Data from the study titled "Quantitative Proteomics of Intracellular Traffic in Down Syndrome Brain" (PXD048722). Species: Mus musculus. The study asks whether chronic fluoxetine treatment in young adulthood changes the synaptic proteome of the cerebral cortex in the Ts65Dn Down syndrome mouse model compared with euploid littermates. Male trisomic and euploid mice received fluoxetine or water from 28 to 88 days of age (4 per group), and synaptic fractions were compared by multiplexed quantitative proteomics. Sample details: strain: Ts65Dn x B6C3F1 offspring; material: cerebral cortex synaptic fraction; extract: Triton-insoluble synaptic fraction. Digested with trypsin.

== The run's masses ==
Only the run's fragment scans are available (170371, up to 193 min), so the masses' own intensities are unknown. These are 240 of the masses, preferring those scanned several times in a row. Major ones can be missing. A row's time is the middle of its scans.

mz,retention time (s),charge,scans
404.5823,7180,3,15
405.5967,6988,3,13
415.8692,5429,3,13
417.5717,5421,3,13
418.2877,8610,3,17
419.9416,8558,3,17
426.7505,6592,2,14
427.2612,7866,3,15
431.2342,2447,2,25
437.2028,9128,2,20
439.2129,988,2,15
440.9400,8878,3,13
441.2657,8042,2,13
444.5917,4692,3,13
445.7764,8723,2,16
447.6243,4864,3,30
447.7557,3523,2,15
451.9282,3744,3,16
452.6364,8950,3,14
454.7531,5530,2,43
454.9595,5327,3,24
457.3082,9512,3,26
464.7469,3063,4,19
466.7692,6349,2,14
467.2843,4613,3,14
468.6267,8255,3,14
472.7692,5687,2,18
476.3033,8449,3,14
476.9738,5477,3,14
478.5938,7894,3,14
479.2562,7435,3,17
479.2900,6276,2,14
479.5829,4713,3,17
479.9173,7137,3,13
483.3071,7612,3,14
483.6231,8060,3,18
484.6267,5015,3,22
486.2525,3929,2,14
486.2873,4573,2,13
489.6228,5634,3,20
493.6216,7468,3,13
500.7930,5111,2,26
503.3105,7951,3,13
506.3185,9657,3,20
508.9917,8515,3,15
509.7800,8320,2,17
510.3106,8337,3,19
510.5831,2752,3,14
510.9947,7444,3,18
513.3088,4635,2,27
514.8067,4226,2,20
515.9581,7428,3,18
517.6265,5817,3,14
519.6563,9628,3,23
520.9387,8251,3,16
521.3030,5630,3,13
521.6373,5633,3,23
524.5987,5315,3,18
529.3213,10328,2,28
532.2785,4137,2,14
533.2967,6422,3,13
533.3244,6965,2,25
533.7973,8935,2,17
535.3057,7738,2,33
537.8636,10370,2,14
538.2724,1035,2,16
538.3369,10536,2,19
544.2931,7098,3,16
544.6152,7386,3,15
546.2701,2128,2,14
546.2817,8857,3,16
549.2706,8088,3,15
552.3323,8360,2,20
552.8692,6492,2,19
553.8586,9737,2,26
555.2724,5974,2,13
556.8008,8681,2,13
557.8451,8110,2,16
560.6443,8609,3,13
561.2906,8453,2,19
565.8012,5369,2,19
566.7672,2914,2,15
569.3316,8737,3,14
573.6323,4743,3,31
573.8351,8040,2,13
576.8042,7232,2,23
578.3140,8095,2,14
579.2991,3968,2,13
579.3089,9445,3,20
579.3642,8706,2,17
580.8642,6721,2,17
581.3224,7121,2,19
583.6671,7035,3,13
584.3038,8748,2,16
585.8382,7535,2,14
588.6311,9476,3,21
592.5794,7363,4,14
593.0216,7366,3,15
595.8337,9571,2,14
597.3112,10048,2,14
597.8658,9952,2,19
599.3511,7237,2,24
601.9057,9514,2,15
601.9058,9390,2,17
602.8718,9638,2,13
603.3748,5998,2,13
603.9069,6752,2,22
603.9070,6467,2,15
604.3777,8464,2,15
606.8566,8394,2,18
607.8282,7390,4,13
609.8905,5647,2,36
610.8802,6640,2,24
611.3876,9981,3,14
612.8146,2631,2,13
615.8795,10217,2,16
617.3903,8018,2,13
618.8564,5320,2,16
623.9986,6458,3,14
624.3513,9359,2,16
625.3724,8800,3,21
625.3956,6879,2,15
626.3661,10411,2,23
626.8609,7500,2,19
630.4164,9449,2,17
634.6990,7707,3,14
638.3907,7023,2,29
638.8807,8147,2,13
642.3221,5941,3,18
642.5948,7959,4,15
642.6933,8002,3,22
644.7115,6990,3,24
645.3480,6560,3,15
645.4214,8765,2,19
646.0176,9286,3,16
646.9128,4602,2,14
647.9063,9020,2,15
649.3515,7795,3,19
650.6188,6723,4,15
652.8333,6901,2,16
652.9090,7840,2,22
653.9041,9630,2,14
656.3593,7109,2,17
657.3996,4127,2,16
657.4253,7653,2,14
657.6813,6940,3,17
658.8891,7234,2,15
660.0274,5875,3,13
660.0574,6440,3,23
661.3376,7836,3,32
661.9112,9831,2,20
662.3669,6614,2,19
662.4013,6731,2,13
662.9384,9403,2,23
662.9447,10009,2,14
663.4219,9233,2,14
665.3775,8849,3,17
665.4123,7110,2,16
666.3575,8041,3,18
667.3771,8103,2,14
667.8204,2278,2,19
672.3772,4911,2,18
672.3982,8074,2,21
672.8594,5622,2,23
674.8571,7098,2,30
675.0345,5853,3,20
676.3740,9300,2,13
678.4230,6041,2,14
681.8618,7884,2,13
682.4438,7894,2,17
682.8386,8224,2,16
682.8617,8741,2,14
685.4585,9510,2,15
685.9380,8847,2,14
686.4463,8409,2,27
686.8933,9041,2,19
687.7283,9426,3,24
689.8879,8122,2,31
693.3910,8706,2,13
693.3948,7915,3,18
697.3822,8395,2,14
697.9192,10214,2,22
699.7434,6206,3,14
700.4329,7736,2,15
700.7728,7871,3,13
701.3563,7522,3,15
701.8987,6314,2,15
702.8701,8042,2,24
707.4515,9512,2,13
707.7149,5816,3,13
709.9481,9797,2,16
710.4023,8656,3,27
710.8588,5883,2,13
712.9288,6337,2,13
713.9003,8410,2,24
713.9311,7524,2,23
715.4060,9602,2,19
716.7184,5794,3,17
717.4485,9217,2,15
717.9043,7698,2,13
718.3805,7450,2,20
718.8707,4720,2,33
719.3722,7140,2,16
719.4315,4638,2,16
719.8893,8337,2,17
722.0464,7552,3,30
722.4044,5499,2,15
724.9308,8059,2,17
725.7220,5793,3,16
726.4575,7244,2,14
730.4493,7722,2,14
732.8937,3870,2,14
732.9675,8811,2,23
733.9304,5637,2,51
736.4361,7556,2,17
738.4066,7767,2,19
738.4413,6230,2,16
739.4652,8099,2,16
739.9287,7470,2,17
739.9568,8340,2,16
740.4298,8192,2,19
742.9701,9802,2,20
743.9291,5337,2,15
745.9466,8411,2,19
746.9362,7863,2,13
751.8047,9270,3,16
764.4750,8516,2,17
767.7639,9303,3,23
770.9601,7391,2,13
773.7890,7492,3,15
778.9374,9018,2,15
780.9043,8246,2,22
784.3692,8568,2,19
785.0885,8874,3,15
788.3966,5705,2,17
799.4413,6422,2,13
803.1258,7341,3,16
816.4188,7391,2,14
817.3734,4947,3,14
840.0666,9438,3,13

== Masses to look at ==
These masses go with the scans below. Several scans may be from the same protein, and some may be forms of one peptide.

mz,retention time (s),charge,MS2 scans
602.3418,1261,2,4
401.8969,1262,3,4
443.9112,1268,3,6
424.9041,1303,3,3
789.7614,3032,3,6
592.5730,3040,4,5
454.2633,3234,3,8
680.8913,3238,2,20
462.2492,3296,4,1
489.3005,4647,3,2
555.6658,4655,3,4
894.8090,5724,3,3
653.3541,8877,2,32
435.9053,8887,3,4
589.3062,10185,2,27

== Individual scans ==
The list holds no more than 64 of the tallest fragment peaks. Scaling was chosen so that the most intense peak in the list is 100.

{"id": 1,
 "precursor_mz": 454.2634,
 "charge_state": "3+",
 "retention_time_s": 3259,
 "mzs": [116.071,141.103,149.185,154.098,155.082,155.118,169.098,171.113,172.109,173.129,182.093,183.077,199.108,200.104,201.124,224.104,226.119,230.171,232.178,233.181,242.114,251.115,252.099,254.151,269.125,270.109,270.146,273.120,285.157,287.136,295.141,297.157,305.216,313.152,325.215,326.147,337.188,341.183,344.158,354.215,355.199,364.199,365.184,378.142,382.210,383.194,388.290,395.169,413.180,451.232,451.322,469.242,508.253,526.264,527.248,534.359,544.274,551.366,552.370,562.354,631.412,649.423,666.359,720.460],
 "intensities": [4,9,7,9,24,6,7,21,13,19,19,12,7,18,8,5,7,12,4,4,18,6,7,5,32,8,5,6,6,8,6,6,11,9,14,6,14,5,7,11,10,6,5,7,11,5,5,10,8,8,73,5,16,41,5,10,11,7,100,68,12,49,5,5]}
Call: QASISGPAPTK[TMTpro] (0.99)
Explained peaks: 451.322 [y1] | 552.370 [y2] | 649.423 [y3] | 325.215 [y3^2] | 720.460 [y4] | 200.104 [b2] | 287.136 [b3] | 544.274 [b6] | 534.359 [y2-H2O] | 631.412 [y3-H2O] | 182.093 [b2-H2O] | 183.077 [b2-NH3] | 269.125 [b3-H2O] | 270.109 [b3-NH3] | 382.210 [b4-H2O] | 383.194 [b4-NH3] | 469.242 [b5-H2O] | 526.264 [b6-H2O] | 527.248 [b6-NH3] | 172.109 [a2] | 141.103 [int(PA-CO)] | 155.082 [int(GP)] | 169.098 [int(PA)] | 171.113 [int(PT-CO)] | 173.129 [int(SI-CO)] | 199.108 [int(PT)] | 201.124 [int(SI)] | 224.104 [int(SGP-H2O)] | 226.119 [int(GPA)] | 242.114 [int(SGP)] | 270.146 [int(APT)] | 313.152 [int(SGPA)] | 355.199 [int(ISGP)] | 305.216 [tag ion]

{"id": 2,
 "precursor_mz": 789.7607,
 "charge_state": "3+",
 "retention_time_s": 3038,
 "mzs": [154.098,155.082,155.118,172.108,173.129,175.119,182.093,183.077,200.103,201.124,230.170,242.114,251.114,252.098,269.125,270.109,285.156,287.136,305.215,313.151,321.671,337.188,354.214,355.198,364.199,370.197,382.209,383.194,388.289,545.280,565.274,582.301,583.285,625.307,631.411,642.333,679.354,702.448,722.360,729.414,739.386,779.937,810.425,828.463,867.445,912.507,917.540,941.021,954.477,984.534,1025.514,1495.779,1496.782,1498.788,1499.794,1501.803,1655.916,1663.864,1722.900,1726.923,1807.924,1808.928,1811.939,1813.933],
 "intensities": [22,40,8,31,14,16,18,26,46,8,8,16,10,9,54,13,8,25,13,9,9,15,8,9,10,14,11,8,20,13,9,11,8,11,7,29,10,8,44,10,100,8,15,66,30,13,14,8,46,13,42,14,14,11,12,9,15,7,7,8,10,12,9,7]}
Against scan 1, the neutral mass is about 1006.49 Da heavier. The peaks in common include that scan's b2 and b3. Moved by the same mass, divided by the ion's charge: scan 1's y3 to 1655.916 (y14 here), y3^2 to 828.463 (y14^2 here).
Call: QASISGPAPTK[TMTpro]ASGAPPGGQQR (0.99)
Explained peaks: 175.119 [y1] | 545.280 [y5] | 642.333 [y6] | 321.671 [y6^2] | 739.386 [y7] | 370.197 [y7^2] | 810.425 [y8] | 867.445 [y9] | 954.477 [y10] | 1025.514 [y11] | 729.414 [y12^2] | 779.937 [y13^2] | 1655.916 [y14] | 828.463 [y14^2] | 912.507 [y16^2] | 941.021 [y17^2] | 984.534 [y18^2] | 200.103 [b2] | 287.136 [b3] | 625.307 [y6-NH3] | 722.360 [y7-NH3] | 182.093 [b2-H2O] | 183.077 [b2-NH3] | 269.125 [b3-H2O] | 270.109 [b3-NH3] | 382.209 [b4-H2O] | 383.194 [b4-NH3] | 172.108 [a2] | 155.082 [int(GP)] | 173.129 [int(SI-CO)] | 201.124 [int(SI)] | 242.114 [int(SGP)] | 313.151 [int(SGPA)] | 355.198 [int(ISGP)] | 565.274 [int(PPGGQQ)] | 631.411 [int(PTK[TMTpro])] | 702.448 [int(APTK[TMTpro])] | 305.215 [tag ion]

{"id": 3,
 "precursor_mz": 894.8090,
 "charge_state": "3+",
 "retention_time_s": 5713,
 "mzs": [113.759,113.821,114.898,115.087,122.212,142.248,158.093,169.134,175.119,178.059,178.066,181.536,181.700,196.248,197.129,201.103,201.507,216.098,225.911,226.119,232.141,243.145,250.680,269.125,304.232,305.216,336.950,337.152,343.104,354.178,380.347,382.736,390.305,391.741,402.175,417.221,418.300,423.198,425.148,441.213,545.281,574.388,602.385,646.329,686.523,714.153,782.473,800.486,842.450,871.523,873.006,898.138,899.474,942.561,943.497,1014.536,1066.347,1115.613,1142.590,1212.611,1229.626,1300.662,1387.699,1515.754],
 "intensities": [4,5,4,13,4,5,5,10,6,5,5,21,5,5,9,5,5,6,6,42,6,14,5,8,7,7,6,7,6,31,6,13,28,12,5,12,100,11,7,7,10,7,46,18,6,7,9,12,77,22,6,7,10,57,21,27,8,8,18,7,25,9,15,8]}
Call: [TMTpro]-LPSPTAAPQQSASQATPVTQGQGR (0.99)
Explained peaks: 175.119 [y1] | 232.141 [y2] | 417.221 [y4] | 545.281 [y5] | 646.329 [y6] | 842.450 [y8] | 943.497 [y9] | 1014.536 [y10] | 1142.590 [y11] | 1229.626 [y12] | 1300.662 [y13] | 1387.699 [y14] | 1515.754 [y15] | 418.300 [b1] | 602.385 [b3] | 800.486 [b5] | 871.523 [b6] | 942.561 [b7] | 158.093 [y1-NH3] | 1212.611 [y12-NH3] | 782.473 [b5-H2O] | 390.305 [a1] | 574.388 [a3] | 169.134 [int(PV-CO)] | 197.129 [int(PV)] | 216.098 [int(QS)] | 226.119 [int(PQ)] | 354.178 [int(PQQ)] | 441.213 [int(PQQS)] | 305.216 [tag ion]

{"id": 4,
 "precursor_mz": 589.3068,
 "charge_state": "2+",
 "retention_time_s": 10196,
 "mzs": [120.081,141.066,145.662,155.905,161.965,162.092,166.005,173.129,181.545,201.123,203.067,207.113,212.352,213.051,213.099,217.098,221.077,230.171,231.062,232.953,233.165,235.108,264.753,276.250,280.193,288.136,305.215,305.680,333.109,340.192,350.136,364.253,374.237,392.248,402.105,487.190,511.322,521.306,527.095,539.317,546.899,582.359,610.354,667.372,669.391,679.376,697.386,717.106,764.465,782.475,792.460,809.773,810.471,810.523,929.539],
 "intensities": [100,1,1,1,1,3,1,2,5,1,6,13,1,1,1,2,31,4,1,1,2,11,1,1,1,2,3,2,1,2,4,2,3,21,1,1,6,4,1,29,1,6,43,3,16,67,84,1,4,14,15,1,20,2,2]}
Call: [TMTpro]-SFASLFSD (0.98)
Explained peaks: 221.077 [y2] | 392.248 [b1] | 539.317 [b2] | 610.354 [b3] | 697.386 [b4] | 810.471 [b5] | 203.067 [y2-H2O] | 350.136 [y3-H2O] | 521.306 [b2-H2O] | 679.376 [b4-H2O] | 792.460 [b5-H2O] | 364.253 [a1] | 511.322 [a2] | 582.359 [a3] | 669.391 [a4] | 782.475 [a5] | 173.129 [int(SL-CO)] | 201.123 [int(SL)] | 207.113 [int(FS-CO)] | 217.098 [int(FS-H2O)] | 235.108 [int(FS)] | 120.081 [imm(F)] | 305.215 [tag ion]

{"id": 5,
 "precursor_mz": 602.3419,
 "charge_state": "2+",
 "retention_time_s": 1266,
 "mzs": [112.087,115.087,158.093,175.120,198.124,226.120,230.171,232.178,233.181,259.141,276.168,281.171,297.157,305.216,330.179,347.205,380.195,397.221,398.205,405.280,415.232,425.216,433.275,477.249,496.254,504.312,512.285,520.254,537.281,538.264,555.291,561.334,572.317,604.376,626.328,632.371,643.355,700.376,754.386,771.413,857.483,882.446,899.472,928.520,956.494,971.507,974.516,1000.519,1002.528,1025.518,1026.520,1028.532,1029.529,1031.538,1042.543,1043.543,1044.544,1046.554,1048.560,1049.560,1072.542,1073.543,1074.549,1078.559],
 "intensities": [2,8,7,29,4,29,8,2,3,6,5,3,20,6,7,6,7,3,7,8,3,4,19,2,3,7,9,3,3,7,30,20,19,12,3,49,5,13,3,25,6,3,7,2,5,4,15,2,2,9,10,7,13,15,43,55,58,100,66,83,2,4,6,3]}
Call: [TMTpro]-QAGAPQATR (0.99)
Explained peaks: 175.120 [y1] | 276.168 [y2] | 347.205 [y3] | 572.317 [y5] | 643.355 [y6] | 700.376 [y7] | 771.413 [y8] | 433.275 [b1] | 504.312 [b2] | 561.334 [b3] | 632.371 [b4] | 857.483 [b6] | 928.520 [b7] | 158.093 [y1-NH3] | 259.141 [y2-NH3] | 330.179 [y3-NH3] | 555.291 [y5-NH3] | 626.328 [y6-NH3] | 754.386 [y8-NH3] | 405.280 [a1] | 604.376 [a4] | 226.120 [int(GAP)] | 297.157 [int(APQ)] | 398.205 [int(PQAT)] | 112.087 [imm(R-NH3)] | 305.216 [tag ion]

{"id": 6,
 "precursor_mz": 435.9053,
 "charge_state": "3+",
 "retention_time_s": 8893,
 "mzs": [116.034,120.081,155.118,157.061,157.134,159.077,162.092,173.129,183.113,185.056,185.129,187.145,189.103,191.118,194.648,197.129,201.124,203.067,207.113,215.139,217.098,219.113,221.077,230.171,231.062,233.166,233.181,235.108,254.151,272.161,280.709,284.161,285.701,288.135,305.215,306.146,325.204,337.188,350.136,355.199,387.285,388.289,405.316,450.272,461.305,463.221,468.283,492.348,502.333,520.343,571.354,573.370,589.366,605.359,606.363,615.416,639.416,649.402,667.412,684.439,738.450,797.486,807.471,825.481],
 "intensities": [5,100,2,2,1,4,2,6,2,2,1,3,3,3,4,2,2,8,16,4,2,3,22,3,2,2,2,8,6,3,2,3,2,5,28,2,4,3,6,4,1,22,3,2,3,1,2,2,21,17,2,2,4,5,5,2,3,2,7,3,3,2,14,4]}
Relative to scan 4, this peptide measures about 128.10 Da heavier. The peaks in common include that scan's y2. Moved by the same mass: scan 4's b1 to 520.343 (b2 here), b2 to 667.412 (b3 here), b3 to 738.450 (b4 here), b4 to 825.481 (b5 here).
Call: K[TMTpro]SFASLFSD (0.75) or another sequence or form (0.25)
Explained peaks: 221.077 [y2] | 520.343 [b2] | 667.412 [b3] | 738.450 [b4] | 825.481 [b5] | 116.034 [y1-H2O] | 203.067 [y2-H2O] | 350.136 [y3-H2O] | 463.221 [y4-H2O] | 502.333 [b2-H2O] | 649.402 [b3-H2O] | 325.204 [b3-H2O^2] | 807.471 [b5-H2O] | 405.316 [a1] | 492.348 [a2] | 639.416 [a3] | 797.486 [a5] | 159.077 [int(AS)] | 173.129 [int(SL-CO)] | 183.113 [int(SL-H2O)] | 191.118 [int(FA-CO)] | 201.124 [int(SL)] | 207.113 [int(SF-CO)] | 217.098 [int(SF-H2O)] | 219.113 [int(FA)] | 235.108 [int(SF)] | 254.151 [int(ASL-H2O)] | 272.161 [int(ASL)] | 288.135 [int(SFA-H2O)] | 306.146 [int(SFA)] | 120.081 [imm(F)] | 305.215 [tag ion]

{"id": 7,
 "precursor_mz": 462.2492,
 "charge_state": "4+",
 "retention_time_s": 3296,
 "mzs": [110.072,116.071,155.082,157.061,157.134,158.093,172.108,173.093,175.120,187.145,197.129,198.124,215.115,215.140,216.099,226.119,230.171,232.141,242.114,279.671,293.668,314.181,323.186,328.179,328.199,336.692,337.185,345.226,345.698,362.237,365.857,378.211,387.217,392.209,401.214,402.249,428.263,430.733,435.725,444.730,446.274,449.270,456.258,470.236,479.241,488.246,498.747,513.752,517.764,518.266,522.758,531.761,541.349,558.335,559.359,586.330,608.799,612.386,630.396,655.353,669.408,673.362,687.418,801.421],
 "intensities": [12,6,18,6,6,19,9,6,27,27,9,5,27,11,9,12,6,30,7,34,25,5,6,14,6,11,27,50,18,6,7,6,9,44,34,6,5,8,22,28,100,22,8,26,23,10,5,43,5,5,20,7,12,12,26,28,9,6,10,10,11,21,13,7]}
Call: [TMTpro]-GSHSQSSSPGALTLGR (0.99)
Explained peaks: 175.120 [y1] | 232.141 [y2] | 345.226 [y3] | 446.274 [y4] | 559.359 [y5] | 630.396 [y6] | 687.418 [y7] | 362.237 [b1] | 449.270 [b2] | 586.330 [b3] | 293.668 [b3^2] | 673.362 [b4] | 337.185 [b4^2] | 801.421 [b5] | 401.214 [b5^2] | 444.730 [b6^2] | 488.246 [b7^2] | 531.761 [b8^2] | 608.799 [b10^2] | 158.093 [y1-NH3] | 215.115 [y2-NH3] | 328.199 [y3-NH3] | 428.263 [y4-H2O] | 541.349 [y5-H2O] | 612.386 [y6-H2O] | 669.408 [y7-H2O] | 655.353 [b4-H2O] | 328.179 [b4-H2O^2] | 392.209 [b5-H2O^2] | 435.725 [b6-H2O^2] | 479.241 [b7-H2O^2] | 522.758 [b8-H2O^2] | 558.335 [a3] | 155.082 [int(PG)] | 187.145 [int(LT-CO)] | 197.129 [int(LT-H2O)] | 215.140 [int(LT)] | 216.099 [int(SQ)] | 226.119 [int(PGA)] | 242.114 [int(SPG)] | 110.072 [imm(H)]

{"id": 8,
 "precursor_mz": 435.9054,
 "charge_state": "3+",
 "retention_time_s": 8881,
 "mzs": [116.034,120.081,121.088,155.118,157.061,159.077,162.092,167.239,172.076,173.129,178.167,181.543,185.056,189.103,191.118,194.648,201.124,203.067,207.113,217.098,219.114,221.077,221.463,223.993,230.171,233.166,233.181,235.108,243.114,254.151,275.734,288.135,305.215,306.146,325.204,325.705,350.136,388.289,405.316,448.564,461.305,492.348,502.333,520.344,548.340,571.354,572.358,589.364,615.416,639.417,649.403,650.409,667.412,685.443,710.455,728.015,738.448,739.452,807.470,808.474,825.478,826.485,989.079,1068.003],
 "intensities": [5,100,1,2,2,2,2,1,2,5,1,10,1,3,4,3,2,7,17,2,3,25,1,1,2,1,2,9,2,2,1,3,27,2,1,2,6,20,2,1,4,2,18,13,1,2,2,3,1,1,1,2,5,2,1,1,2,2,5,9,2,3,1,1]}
Against scan 4, the neutral mass is about 128.10 Da heavier. The peaks in common include that scan's y2. Shifted by that mass: that scan's b1 to 520.344 (b2 here), b2 to 667.412 (b3 here), b3 to 738.448 (b4 here), b4 to 825.478 (b5 here).
Call: K[TMTpro]SFASLFSD (0.80) or another sequence or form (0.20)
Explained peaks: 221.077 [y2] | 520.344 [b2] | 667.412 [b3] | 738.448 [b4] | 825.478 [b5] | 116.034 [y1-H2O] | 203.067 [y2-H2O] | 350.136 [y3-H2O] | 502.333 [b2-H2O] | 649.403 [b3-H2O] | 325.204 [b3-H2O^2] | 807.470 [b5-H2O] | 405.316 [a1] | 492.348 [a2] | 639.417 [a3] | 710.455 [a4] | 159.077 [int(AS)] | 173.129 [int(SL-CO)] | 191.118 [int(FA-CO)] | 201.124 [int(SL)] | 207.113 [int(SF-CO)] | 217.098 [int(SF-H2O)] | 219.114 [int(FA)] | 235.108 [int(SF)] | 288.135 [int(SFA-H2O)] | 306.146 [int(SFA)] | 120.081 [imm(F)] | 305.215 [tag ion]

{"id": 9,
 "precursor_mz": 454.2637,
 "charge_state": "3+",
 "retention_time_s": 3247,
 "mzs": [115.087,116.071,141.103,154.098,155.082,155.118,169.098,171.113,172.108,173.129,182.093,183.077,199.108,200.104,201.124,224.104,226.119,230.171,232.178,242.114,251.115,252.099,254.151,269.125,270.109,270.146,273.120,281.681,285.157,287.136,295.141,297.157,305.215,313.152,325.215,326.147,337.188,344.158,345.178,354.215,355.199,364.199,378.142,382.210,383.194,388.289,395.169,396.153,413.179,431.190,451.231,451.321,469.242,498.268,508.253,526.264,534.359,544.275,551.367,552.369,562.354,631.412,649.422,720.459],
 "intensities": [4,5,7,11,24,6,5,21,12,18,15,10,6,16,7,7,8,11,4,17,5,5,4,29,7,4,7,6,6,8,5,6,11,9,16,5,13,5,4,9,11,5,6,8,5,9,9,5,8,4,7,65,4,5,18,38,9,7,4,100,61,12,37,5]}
Same precursor as scan 1 and at about the same time. Shared peaks include scan 1's b2, b3, b6, y1, y2, y3, y3^2 and y4.
Call: QASISGPAPTK[TMTpro] (0.99)
Explained peaks: 451.321 [y1] | 552.369 [y2] | 649.422 [y3] | 325.215 [y3^2] | 720.459 [y4] | 200.104 [b2] | 287.136 [b3] | 544.275 [b6] | 534.359 [y2-H2O] | 631.412 [y3-H2O] | 182.093 [b2-H2O] | 183.077 [b2-NH3] | 269.125 [b3-H2O] | 270.109 [b3-NH3] | 382.210 [b4-H2O] | 383.194 [b4-NH3] | 469.242 [b5-H2O] | 526.264 [b6-H2O] | 172.108 [a2] | 141.103 [int(PA-CO)] | 155.082 [int(GP)] | 169.098 [int(PA)] | 171.113 [int(PT-CO)] | 173.129 [int(SI-CO)] | 199.108 [int(PT)] | 201.124 [int(SI)] | 224.104 [int(SGP-H2O)] | 226.119 [int(GPA)] | 242.114 [int(SGP)] | 270.146 [int(APT)] | 313.152 [int(SGPA)] | 345.178 [int(SISG)] | 355.199 [int(ISGP)] | 305.215 [tag ion]

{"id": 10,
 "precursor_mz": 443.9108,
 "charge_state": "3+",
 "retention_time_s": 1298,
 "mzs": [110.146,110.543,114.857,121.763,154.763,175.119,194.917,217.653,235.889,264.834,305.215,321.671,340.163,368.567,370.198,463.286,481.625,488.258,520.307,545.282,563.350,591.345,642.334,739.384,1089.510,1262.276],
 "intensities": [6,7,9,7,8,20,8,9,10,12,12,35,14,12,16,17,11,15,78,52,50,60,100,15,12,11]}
Compared with scan 2, this peptide measures about 1037.55 Da lighter. Shared peaks include that scan's y1, y5, y6, y6^2, y7 and y7^2.
Call: [TMTpro]-ASGAPPGGQQR (0.99)
Explained peaks: 175.119 [y1] | 488.258 [y4] | 545.282 [y5] | 642.334 [y6] | 321.671 [y6^2] | 739.384 [y7] | 370.198 [y7^2] | 463.286 [b2] | 520.307 [b3] | 591.345 [b4] | 563.350 [a4] | 340.163 [int(PGGQ)] | 305.215 [tag ion]

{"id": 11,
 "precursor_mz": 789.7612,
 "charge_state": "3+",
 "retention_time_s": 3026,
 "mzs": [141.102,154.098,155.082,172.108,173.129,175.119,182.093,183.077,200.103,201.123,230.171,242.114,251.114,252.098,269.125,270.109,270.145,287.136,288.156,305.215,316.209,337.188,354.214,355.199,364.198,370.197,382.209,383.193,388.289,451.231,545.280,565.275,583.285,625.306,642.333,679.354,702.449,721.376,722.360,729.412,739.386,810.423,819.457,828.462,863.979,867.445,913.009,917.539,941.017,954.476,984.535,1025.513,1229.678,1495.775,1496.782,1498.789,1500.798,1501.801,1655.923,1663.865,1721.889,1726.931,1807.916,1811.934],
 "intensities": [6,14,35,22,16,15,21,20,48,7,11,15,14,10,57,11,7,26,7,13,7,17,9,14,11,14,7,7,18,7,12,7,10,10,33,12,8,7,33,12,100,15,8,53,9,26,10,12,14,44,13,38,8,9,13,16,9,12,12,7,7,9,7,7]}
The same precursor as scan 2 and at about the same time. Shared peaks include that scan's y9, y10, y11, y12^2, y14, y14^2, y17^2 and y18^2.
Call: QASISGPAPTK[TMTpro]ASGAPPGGQQR (0.99)
Explained peaks: 175.119 [y1] | 545.280 [y5] | 642.333 [y6] | 739.386 [y7] | 370.197 [y7^2] | 810.423 [y8] | 867.445 [y9] | 954.476 [y10] | 1025.513 [y11] | 729.412 [y12^2] | 1655.923 [y14] | 828.462 [y14^2] | 863.979 [y15^2] | 941.017 [y17^2] | 984.535 [y18^2] | 200.103 [b2] | 287.136 [b3] | 625.306 [y6-NH3] | 722.360 [y7-NH3] | 819.457 [y14-H2O^2] | 182.093 [b2-H2O] | 183.077 [b2-NH3] | 269.125 [b3-H2O] | 270.109 [b3-NH3] | 382.209 [b4-H2O] | 383.193 [b4-NH3] | 172.108 [a2] | 155.082 [int(GP)] | 173.129 [int(SI-CO)] | 201.123 [int(SI)] | 242.114 [int(SGP)] | 270.145 [int(APT)] | 288.156 [int(SIS)] | 355.199 [int(ISGP)] | 565.275 [int(PPGGQQ)] | 702.449 [int(APTK[TMTpro])] | 305.215 [tag ion]

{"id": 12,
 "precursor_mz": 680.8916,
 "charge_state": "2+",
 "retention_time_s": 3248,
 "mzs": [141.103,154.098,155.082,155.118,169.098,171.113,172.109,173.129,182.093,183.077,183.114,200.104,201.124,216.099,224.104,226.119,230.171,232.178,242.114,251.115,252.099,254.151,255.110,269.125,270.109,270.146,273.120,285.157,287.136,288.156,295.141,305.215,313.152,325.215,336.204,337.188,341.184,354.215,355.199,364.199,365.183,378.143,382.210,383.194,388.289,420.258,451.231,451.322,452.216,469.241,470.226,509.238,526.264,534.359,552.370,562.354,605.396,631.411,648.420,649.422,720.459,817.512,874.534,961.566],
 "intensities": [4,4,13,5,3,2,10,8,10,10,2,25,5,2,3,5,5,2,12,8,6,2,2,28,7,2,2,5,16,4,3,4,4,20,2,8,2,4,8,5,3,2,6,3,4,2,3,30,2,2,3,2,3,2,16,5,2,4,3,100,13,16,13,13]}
The same neutral mass as scan 1, in a different charge state and at about the same time. The peaks in common include scan 1's b2, b3, y1, y2, y3 and y4.
Call: QASISGPAPTK[TMTpro] (0.99)
Explained peaks: 451.322 [y1] | 552.370 [y2] | 649.422 [y3] | 720.459 [y4] | 817.512 [y5] | 874.534 [y6] | 961.566 [y7] | 200.104 [b2] | 287.136 [b3] | 534.359 [y2-H2O] | 631.411 [y3-H2O] | 182.093 [b2-H2O] | 183.077 [b2-NH3] | 269.125 [b3-H2O] | 270.109 [b3-NH3] | 382.210 [b4-H2O] | 383.194 [b4-NH3] | 469.241 [b5-H2O] | 470.226 [b5-NH3] | 526.264 [b6-H2O] | 172.109 [a2] | 141.103 [int(PA-CO)] | 155.082 [int(GP)] | 169.098 [int(PA)] | 173.129 [int(SI-CO)] | 183.114 [int(SI-H2O)] | 201.124 [int(SI)] | 224.104 [int(SGP-H2O)] | 226.119 [int(GPA)] | 242.114 [int(SGP)] | 270.146 [int(APT)] | 288.156 [int(SIS)] | 313.152 [int(SGPA)] | 355.199 [int(ISGP)] | 305.215 [tag ion]

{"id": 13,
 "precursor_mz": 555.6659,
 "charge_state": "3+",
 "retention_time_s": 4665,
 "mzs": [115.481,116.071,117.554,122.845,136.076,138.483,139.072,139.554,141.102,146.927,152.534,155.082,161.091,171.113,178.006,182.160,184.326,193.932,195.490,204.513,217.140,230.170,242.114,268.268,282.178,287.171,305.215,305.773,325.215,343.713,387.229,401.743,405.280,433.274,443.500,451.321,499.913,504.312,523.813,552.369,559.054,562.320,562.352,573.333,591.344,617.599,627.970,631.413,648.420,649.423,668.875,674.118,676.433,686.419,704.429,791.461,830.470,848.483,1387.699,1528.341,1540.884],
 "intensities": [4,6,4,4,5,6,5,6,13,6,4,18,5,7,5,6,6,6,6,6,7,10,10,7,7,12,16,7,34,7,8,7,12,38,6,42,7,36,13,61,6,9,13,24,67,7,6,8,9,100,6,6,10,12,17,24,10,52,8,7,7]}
Against scan 9, this peptide measures about 304.21 Da heavier. The peaks in common include scan 9's y1, y2, y3 and y3^2. Shifted by that mass: that scan's b2 to 504.312, b3 to 591.344, b6 to 848.483.
Call: [TMTpro]-QASISGPAPTK[TMTpro] (0.99)
Explained peaks: 451.321 [y1] | 552.369 [y2] | 649.423 [y3] | 325.215 [y3^2] | 433.274 [b1] | 504.312 [b2] | 591.344 [b3] | 704.429 [b4] | 791.461 [b5] | 848.483 [b6] | 631.413 [y3-H2O] | 573.333 [b3-H2O] | 686.419 [b4-H2O] | 830.470 [b6-H2O] | 405.280 [a1] | 676.433 [a4] | 155.082 [int(GP)] | 242.114 [int(SGP)] | 305.215 [tag ion]

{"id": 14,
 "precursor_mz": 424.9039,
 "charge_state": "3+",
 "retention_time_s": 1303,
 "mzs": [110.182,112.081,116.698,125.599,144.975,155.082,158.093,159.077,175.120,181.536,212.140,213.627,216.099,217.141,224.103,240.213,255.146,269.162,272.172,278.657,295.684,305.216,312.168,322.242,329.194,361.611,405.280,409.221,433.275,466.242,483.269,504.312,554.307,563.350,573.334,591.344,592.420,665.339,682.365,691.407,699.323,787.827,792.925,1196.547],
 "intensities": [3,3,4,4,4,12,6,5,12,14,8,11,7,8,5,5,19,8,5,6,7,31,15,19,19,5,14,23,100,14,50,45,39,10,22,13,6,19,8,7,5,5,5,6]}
Call: [TMTpro]-QASQAGPGPR (0.99)
Explained peaks: 175.120 [y1] | 272.172 [y2] | 329.194 [y3] | 213.627 [y4^2] | 483.269 [y5] | 554.307 [y6] | 682.365 [y7] | 433.275 [b1] | 504.312 [b2] | 591.344 [b3] | 158.093 [y1-NH3] | 255.146 [y2-NH3] | 312.168 [y3-NH3] | 409.221 [y4-NH3] | 466.242 [y5-NH3] | 665.339 [y7-NH3] | 573.334 [b3-H2O] | 405.280 [a1] | 563.350 [a3] | 155.082 [int(GP)] | 159.077 [int(AS)] | 216.099 [int(SQ)] | 305.216 [tag ion]

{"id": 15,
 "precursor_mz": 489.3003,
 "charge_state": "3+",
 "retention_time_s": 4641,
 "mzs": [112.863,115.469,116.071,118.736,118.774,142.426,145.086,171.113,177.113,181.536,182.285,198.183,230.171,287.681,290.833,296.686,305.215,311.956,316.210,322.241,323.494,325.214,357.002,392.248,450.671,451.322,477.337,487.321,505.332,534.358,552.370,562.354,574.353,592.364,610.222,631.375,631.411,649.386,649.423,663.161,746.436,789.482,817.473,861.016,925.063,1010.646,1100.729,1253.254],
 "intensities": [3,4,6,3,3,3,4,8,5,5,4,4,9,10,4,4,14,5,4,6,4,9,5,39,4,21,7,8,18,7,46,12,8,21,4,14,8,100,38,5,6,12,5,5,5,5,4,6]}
Relative to scan 9, the neutral mass is about 105.11 Da heavier. Recurring here: that scan's y1, y2, y3 and y3^2. Shifted by that mass: scan 9's b3 to 392.248 (b1 here), b6 to 649.386 (b4 here).
Call: [TMTpro]-SISGPAPTK[TMTpro] (0.99)
Explained peaks: 451.322 [y1] | 552.370 [y2] | 649.423 [y3] | 325.214 [y3^2] | 392.248 [b1] | 505.332 [b2] | 592.364 [b3] | 649.386 [b4] | 746.436 [b5] | 817.473 [b6] | 534.358 [y2-H2O] | 631.411 [y3-H2O] | 316.210 [y3-H2O^2] | 487.321 [b2-H2O] | 574.353 [b3-H2O] | 631.375 [b4-H2O] | 477.337 [a2] | 789.482 [a6] | 305.215 [tag ion]

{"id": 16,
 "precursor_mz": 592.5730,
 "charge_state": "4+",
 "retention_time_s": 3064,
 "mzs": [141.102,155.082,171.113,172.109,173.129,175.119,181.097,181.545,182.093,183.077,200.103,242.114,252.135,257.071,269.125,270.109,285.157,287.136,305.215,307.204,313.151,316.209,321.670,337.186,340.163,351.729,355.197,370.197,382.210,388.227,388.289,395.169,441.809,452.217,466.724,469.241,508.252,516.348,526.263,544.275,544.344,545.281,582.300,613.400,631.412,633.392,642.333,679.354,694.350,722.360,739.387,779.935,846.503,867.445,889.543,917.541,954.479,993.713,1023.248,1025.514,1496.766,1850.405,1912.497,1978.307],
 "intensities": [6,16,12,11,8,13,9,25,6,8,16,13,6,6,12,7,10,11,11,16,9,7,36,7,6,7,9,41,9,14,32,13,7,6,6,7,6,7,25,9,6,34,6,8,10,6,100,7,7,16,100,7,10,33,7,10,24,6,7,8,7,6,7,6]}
The same neutral mass as scan 11, in a different charge state. Shared peaks include scan 11's y1, y5, y6, y7, y7^2, y9, y10 and y11.
Call: QASISGPAPTK[TMTpro]ASGAPPGGQQR (0.99)
Explained peaks: 175.119 [y1] | 545.281 [y5] | 642.333 [y6] | 321.670 [y6^2] | 739.387 [y7] | 370.197 [y7^2] | 867.445 [y9] | 954.479 [y10] | 1025.514 [y11] | 779.935 [y13^2] | 200.103 [b2] | 287.136 [b3] | 544.275 [b6] | 722.360 [y7-NH3] | 182.093 [b2-H2O] | 183.077 [b2-NH3] | 269.125 [b3-H2O] | 270.109 [b3-NH3] | 382.210 [b4-H2O] | 469.241 [b5-H2O] | 526.263 [b6-H2O] | 694.350 [b8-H2O] | 172.109 [a2] | 155.082 [int(GP)] | 242.114 [int(SGP)] | 252.135 [int(PPG)] | 313.151 [int(SGPA)] | 340.163 [int(PGGQ)] | 355.197 [int(ISGP)] | 613.400 [int(PTK[TMTpro]-H2O)] | 631.412 [int(PTK[TMTpro])] | 846.503 [int(PTK[TMTpro]ASG)] | 305.215 [tag ion]

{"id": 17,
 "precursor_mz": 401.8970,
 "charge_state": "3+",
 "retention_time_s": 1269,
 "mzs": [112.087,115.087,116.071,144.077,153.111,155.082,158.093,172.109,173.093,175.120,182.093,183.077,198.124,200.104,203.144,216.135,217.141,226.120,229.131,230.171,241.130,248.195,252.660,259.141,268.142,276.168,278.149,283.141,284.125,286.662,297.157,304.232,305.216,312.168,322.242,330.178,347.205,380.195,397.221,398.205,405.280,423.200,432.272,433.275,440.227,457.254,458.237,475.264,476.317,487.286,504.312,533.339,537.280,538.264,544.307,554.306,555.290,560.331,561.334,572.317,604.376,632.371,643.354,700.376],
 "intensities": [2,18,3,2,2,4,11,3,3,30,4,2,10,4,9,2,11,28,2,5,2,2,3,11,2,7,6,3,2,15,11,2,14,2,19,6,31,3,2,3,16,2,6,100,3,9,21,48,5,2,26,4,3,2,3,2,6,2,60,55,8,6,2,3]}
Same neutral mass as scan 5, in a different charge state and at about the same time. The peaks in common include scan 5's b3, b4, y1, y2, y3, y5, y6 and y7.
Call: [TMTpro]-QAGAPQATR (0.99)
Explained peaks: 175.120 [y1] | 276.168 [y2] | 347.205 [y3] | 475.264 [y4] | 572.317 [y5] | 286.662 [y5^2] | 643.354 [y6] | 700.376 [y7] | 433.275 [b1] | 504.312 [b2] | 561.334 [b3] | 632.371 [b4] | 158.093 [y1-NH3] | 259.141 [y2-NH3] | 330.178 [y3-NH3] | 457.254 [y4-H2O] | 458.237 [y4-NH3] | 229.131 [y4-H2O^2] | 554.306 [y5-H2O] | 555.290 [y5-NH3] | 278.149 [y5-NH3^2] | 487.286 [b2-NH3] | 544.307 [b3-NH3] | 405.280 [a1] | 476.317 [a2] | 533.339 [a3] | 604.376 [a4] | 155.082 [int(AT-H2O)] | 172.109 [int(QA-CO)] | 173.093 [int(AT)] | 198.124 [int(PQ-CO)] | 200.104 [int(QA)] | 226.120 [int(PQ)] | 297.157 [int(APQ)] | 398.205 [int(PQAT)] | 112.087 [imm(R-NH3)] | 305.216 [tag ion]

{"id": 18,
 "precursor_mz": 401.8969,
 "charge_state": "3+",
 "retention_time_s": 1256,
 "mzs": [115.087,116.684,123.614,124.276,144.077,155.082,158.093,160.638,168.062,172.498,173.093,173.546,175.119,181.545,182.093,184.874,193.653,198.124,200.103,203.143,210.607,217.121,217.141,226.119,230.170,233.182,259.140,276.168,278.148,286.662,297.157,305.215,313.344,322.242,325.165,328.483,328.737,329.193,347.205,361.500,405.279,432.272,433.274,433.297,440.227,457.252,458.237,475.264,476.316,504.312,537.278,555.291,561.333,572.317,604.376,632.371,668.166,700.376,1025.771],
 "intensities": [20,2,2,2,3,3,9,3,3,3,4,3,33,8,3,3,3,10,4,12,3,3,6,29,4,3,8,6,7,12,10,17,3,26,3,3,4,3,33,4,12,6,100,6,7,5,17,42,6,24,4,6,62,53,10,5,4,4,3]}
The same precursor as scan 17 and at about the same time. Shared peaks include scan 17's b4, y1, y2, y3, y4, y5, y5^2 and y7.
Call: [TMTpro]-QAGAPQATR (0.99)
Explained peaks: 175.119 [y1] | 276.168 [y2] | 347.205 [y3] | 475.264 [y4] | 572.317 [y5] | 286.662 [y5^2] | 700.376 [y7] | 433.274 [b1] | 504.312 [b2] | 561.333 [b3] | 632.371 [b4] | 158.093 [y1-NH3] | 259.140 [y2-NH3] | 329.193 [y3-H2O] | 457.252 [y4-H2O] | 458.237 [y4-NH3] | 555.291 [y5-NH3] | 278.148 [y5-NH3^2] | 405.279 [a1] | 476.316 [a2] | 604.376 [a4] | 155.082 [int(AT-H2O)] | 173.093 [int(AT)] | 198.124 [int(PQ-CO)] | 200.103 [int(QA)] | 226.119 [int(PQ)] | 297.157 [int(APQ)] | 305.215 [tag ion]

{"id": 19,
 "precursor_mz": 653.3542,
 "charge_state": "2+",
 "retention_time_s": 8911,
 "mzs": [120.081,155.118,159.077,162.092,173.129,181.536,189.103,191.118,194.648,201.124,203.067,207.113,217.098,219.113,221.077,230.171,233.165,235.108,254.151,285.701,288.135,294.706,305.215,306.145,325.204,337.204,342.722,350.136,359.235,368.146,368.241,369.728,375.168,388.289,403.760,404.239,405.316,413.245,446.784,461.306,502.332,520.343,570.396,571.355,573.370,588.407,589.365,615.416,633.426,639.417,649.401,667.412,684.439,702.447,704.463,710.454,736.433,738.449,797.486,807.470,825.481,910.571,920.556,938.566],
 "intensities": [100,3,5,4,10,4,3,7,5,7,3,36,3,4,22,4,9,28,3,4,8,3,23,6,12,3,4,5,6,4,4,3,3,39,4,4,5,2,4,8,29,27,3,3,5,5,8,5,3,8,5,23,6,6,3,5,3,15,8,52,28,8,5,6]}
Relative to scan 4, this peptide measures about 128.09 Da heavier. The peaks in common include that scan's y2. Shifted by that mass: that scan's b1 to 520.343 (b2 here), b2 to 667.412 (b3 here), b3 to 738.449 (b4 here), b4 to 825.481 (b5 here), b5 to 938.566 (b6 here).
Call: K[TMTpro]SFASLFSD (0.80) or another sequence or form (0.20)
Explained peaks: 221.077 [y2] | 368.146 [y3] | 520.343 [b2] | 667.412 [b3] | 738.449 [b4] | 369.728 [b4^2] | 825.481 [b5] | 413.245 [b5^2] | 938.566 [b6] | 203.067 [y2-H2O] | 350.136 [y3-H2O] | 502.332 [b2-H2O] | 649.401 [b3-H2O] | 807.470 [b5-H2O] | 404.239 [b5-H2O^2] | 920.556 [b6-H2O] | 405.316 [a1] | 639.417 [a3] | 710.454 [a4] | 797.486 [a5] | 910.571 [a6] | 159.077 [int(AS)] | 173.129 [int(SL-CO)] | 191.118 [int(FA-CO)] | 201.124 [int(SL)] | 207.113 [int(SF-CO)] | 217.098 [int(SF-H2O)] | 219.113 [int(FA)] | 235.108 [int(SF)] | 288.135 [int(SFA-H2O)] | 306.145 [int(SFA)] | 120.081 [imm(F)] | 305.215 [tag ion]

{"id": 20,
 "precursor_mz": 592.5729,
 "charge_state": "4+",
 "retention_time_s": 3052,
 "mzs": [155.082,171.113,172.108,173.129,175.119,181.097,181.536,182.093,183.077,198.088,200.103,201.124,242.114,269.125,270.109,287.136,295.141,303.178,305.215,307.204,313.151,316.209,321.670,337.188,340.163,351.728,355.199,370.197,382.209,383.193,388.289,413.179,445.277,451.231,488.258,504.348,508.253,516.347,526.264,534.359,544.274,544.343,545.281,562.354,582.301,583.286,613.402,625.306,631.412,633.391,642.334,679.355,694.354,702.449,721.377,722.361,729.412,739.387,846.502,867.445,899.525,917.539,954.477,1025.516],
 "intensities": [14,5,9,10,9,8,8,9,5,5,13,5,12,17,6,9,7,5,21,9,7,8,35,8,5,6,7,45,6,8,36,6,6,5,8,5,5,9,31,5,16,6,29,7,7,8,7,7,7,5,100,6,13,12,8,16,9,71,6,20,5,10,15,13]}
The same precursor as scan 16 and at about the same time. Shared peaks include that scan's y5, y6, y6^2, y7, y7^2, y9, y10 and y11.
Call: QASISGPAPTK[TMTpro]ASGAPPGGQQR (0.99)
Explained peaks: 175.119 [y1] | 303.178 [y2] | 488.258 [y4] | 545.281 [y5] | 642.334 [y6] | 321.670 [y6^2] | 739.387 [y7] | 370.197 [y7^2] | 867.445 [y9] | 954.477 [y10] | 1025.516 [y11] | 729.412 [y12^2] | 200.103 [b2] | 287.136 [b3] | 544.274 [b6] | 625.306 [y6-NH3] | 722.361 [y7-NH3] | 182.093 [b2-H2O] | 183.077 [b2-NH3] | 269.125 [b3-H2O] | 270.109 [b3-NH3] | 382.209 [b4-H2O] | 383.193 [b4-NH3] | 526.264 [b6-H2O] | 694.354 [b8-H2O] | 172.108 [a2] | 155.082 [int(GP)] | 173.129 [int(SI-CO)] | 201.124 [int(SI)] | 242.114 [int(SGP)] | 313.151 [int(SGPA)] | 340.163 [int(PGGQ)] | 355.199 [int(ISGP)] | 504.348 [int(K[TMTpro]A)] | 516.347 [int(TK[TMTpro]-H2O)] | 534.359 [int(TK[TMTpro])] | 613.402 [int(PTK[TMTpro]-H2O)] | 631.412 [int(PTK[TMTpro])] | 702.449 [int(APTK[TMTpro])] | 846.502 [int(PTK[TMTpro]ASG)] | 305.215 [tag ion]

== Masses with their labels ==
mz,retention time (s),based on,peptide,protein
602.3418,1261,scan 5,[TMTpro]-QAGAPQATR,Syn1
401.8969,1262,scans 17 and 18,[TMTpro]-QAGAPQATR,Syn1
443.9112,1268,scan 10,[TMTpro]-ASGAPPGGQQR,Syn1
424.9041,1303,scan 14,[TMTpro]-QASQAGPGPR,Syn1
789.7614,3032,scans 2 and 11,QASISGPAPTK[TMTpro]ASGAPPGGQQR,Syn1
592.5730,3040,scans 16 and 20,QASISGPAPTK[TMTpro]ASGAPPGGQQR,Syn1
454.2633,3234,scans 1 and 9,QASISGPAPTK[TMTpro],Syn1
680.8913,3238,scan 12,QASISGPAPTK[TMTpro],Syn1
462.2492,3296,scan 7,[TMTpro]-GSHSQSSSPGALTLGR,Syn1
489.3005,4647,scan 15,[TMTpro]-SISGPAPTK[TMTpro],Syn1
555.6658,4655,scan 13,[TMTpro]-QASISGPAPTK[TMTpro],Syn1
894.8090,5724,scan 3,[TMTpro]-LPSPTAAPQQSASQATPVTQGQGR,Syn1
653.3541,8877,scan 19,K[TMTpro]SFASLFSD (uncertain),"Syn1 (or a close relative), if the peptide is right"
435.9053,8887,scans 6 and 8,K[TMTpro]SFASLFSD (uncertain),"Syn1 (or a close relative), if the peptide is right"
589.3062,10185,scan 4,[TMTpro]-SFASLFSD,Syn1 (or a close relative)

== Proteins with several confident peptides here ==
- Scans 1, 2, 3, 4, 5, 7, 9, 10, 11, 12, 13, 14, 15, 16, 17, 18 and 20: 9 peptides of Synapsin-1 (Syn1, O88935). These scans cover residues 431-446, 508-531, 557-587, 603-612 and 699-706 of its 706 residues. 1 of the peptides could also come from a close relative. Scans 6, 8 and 19 may belong here too.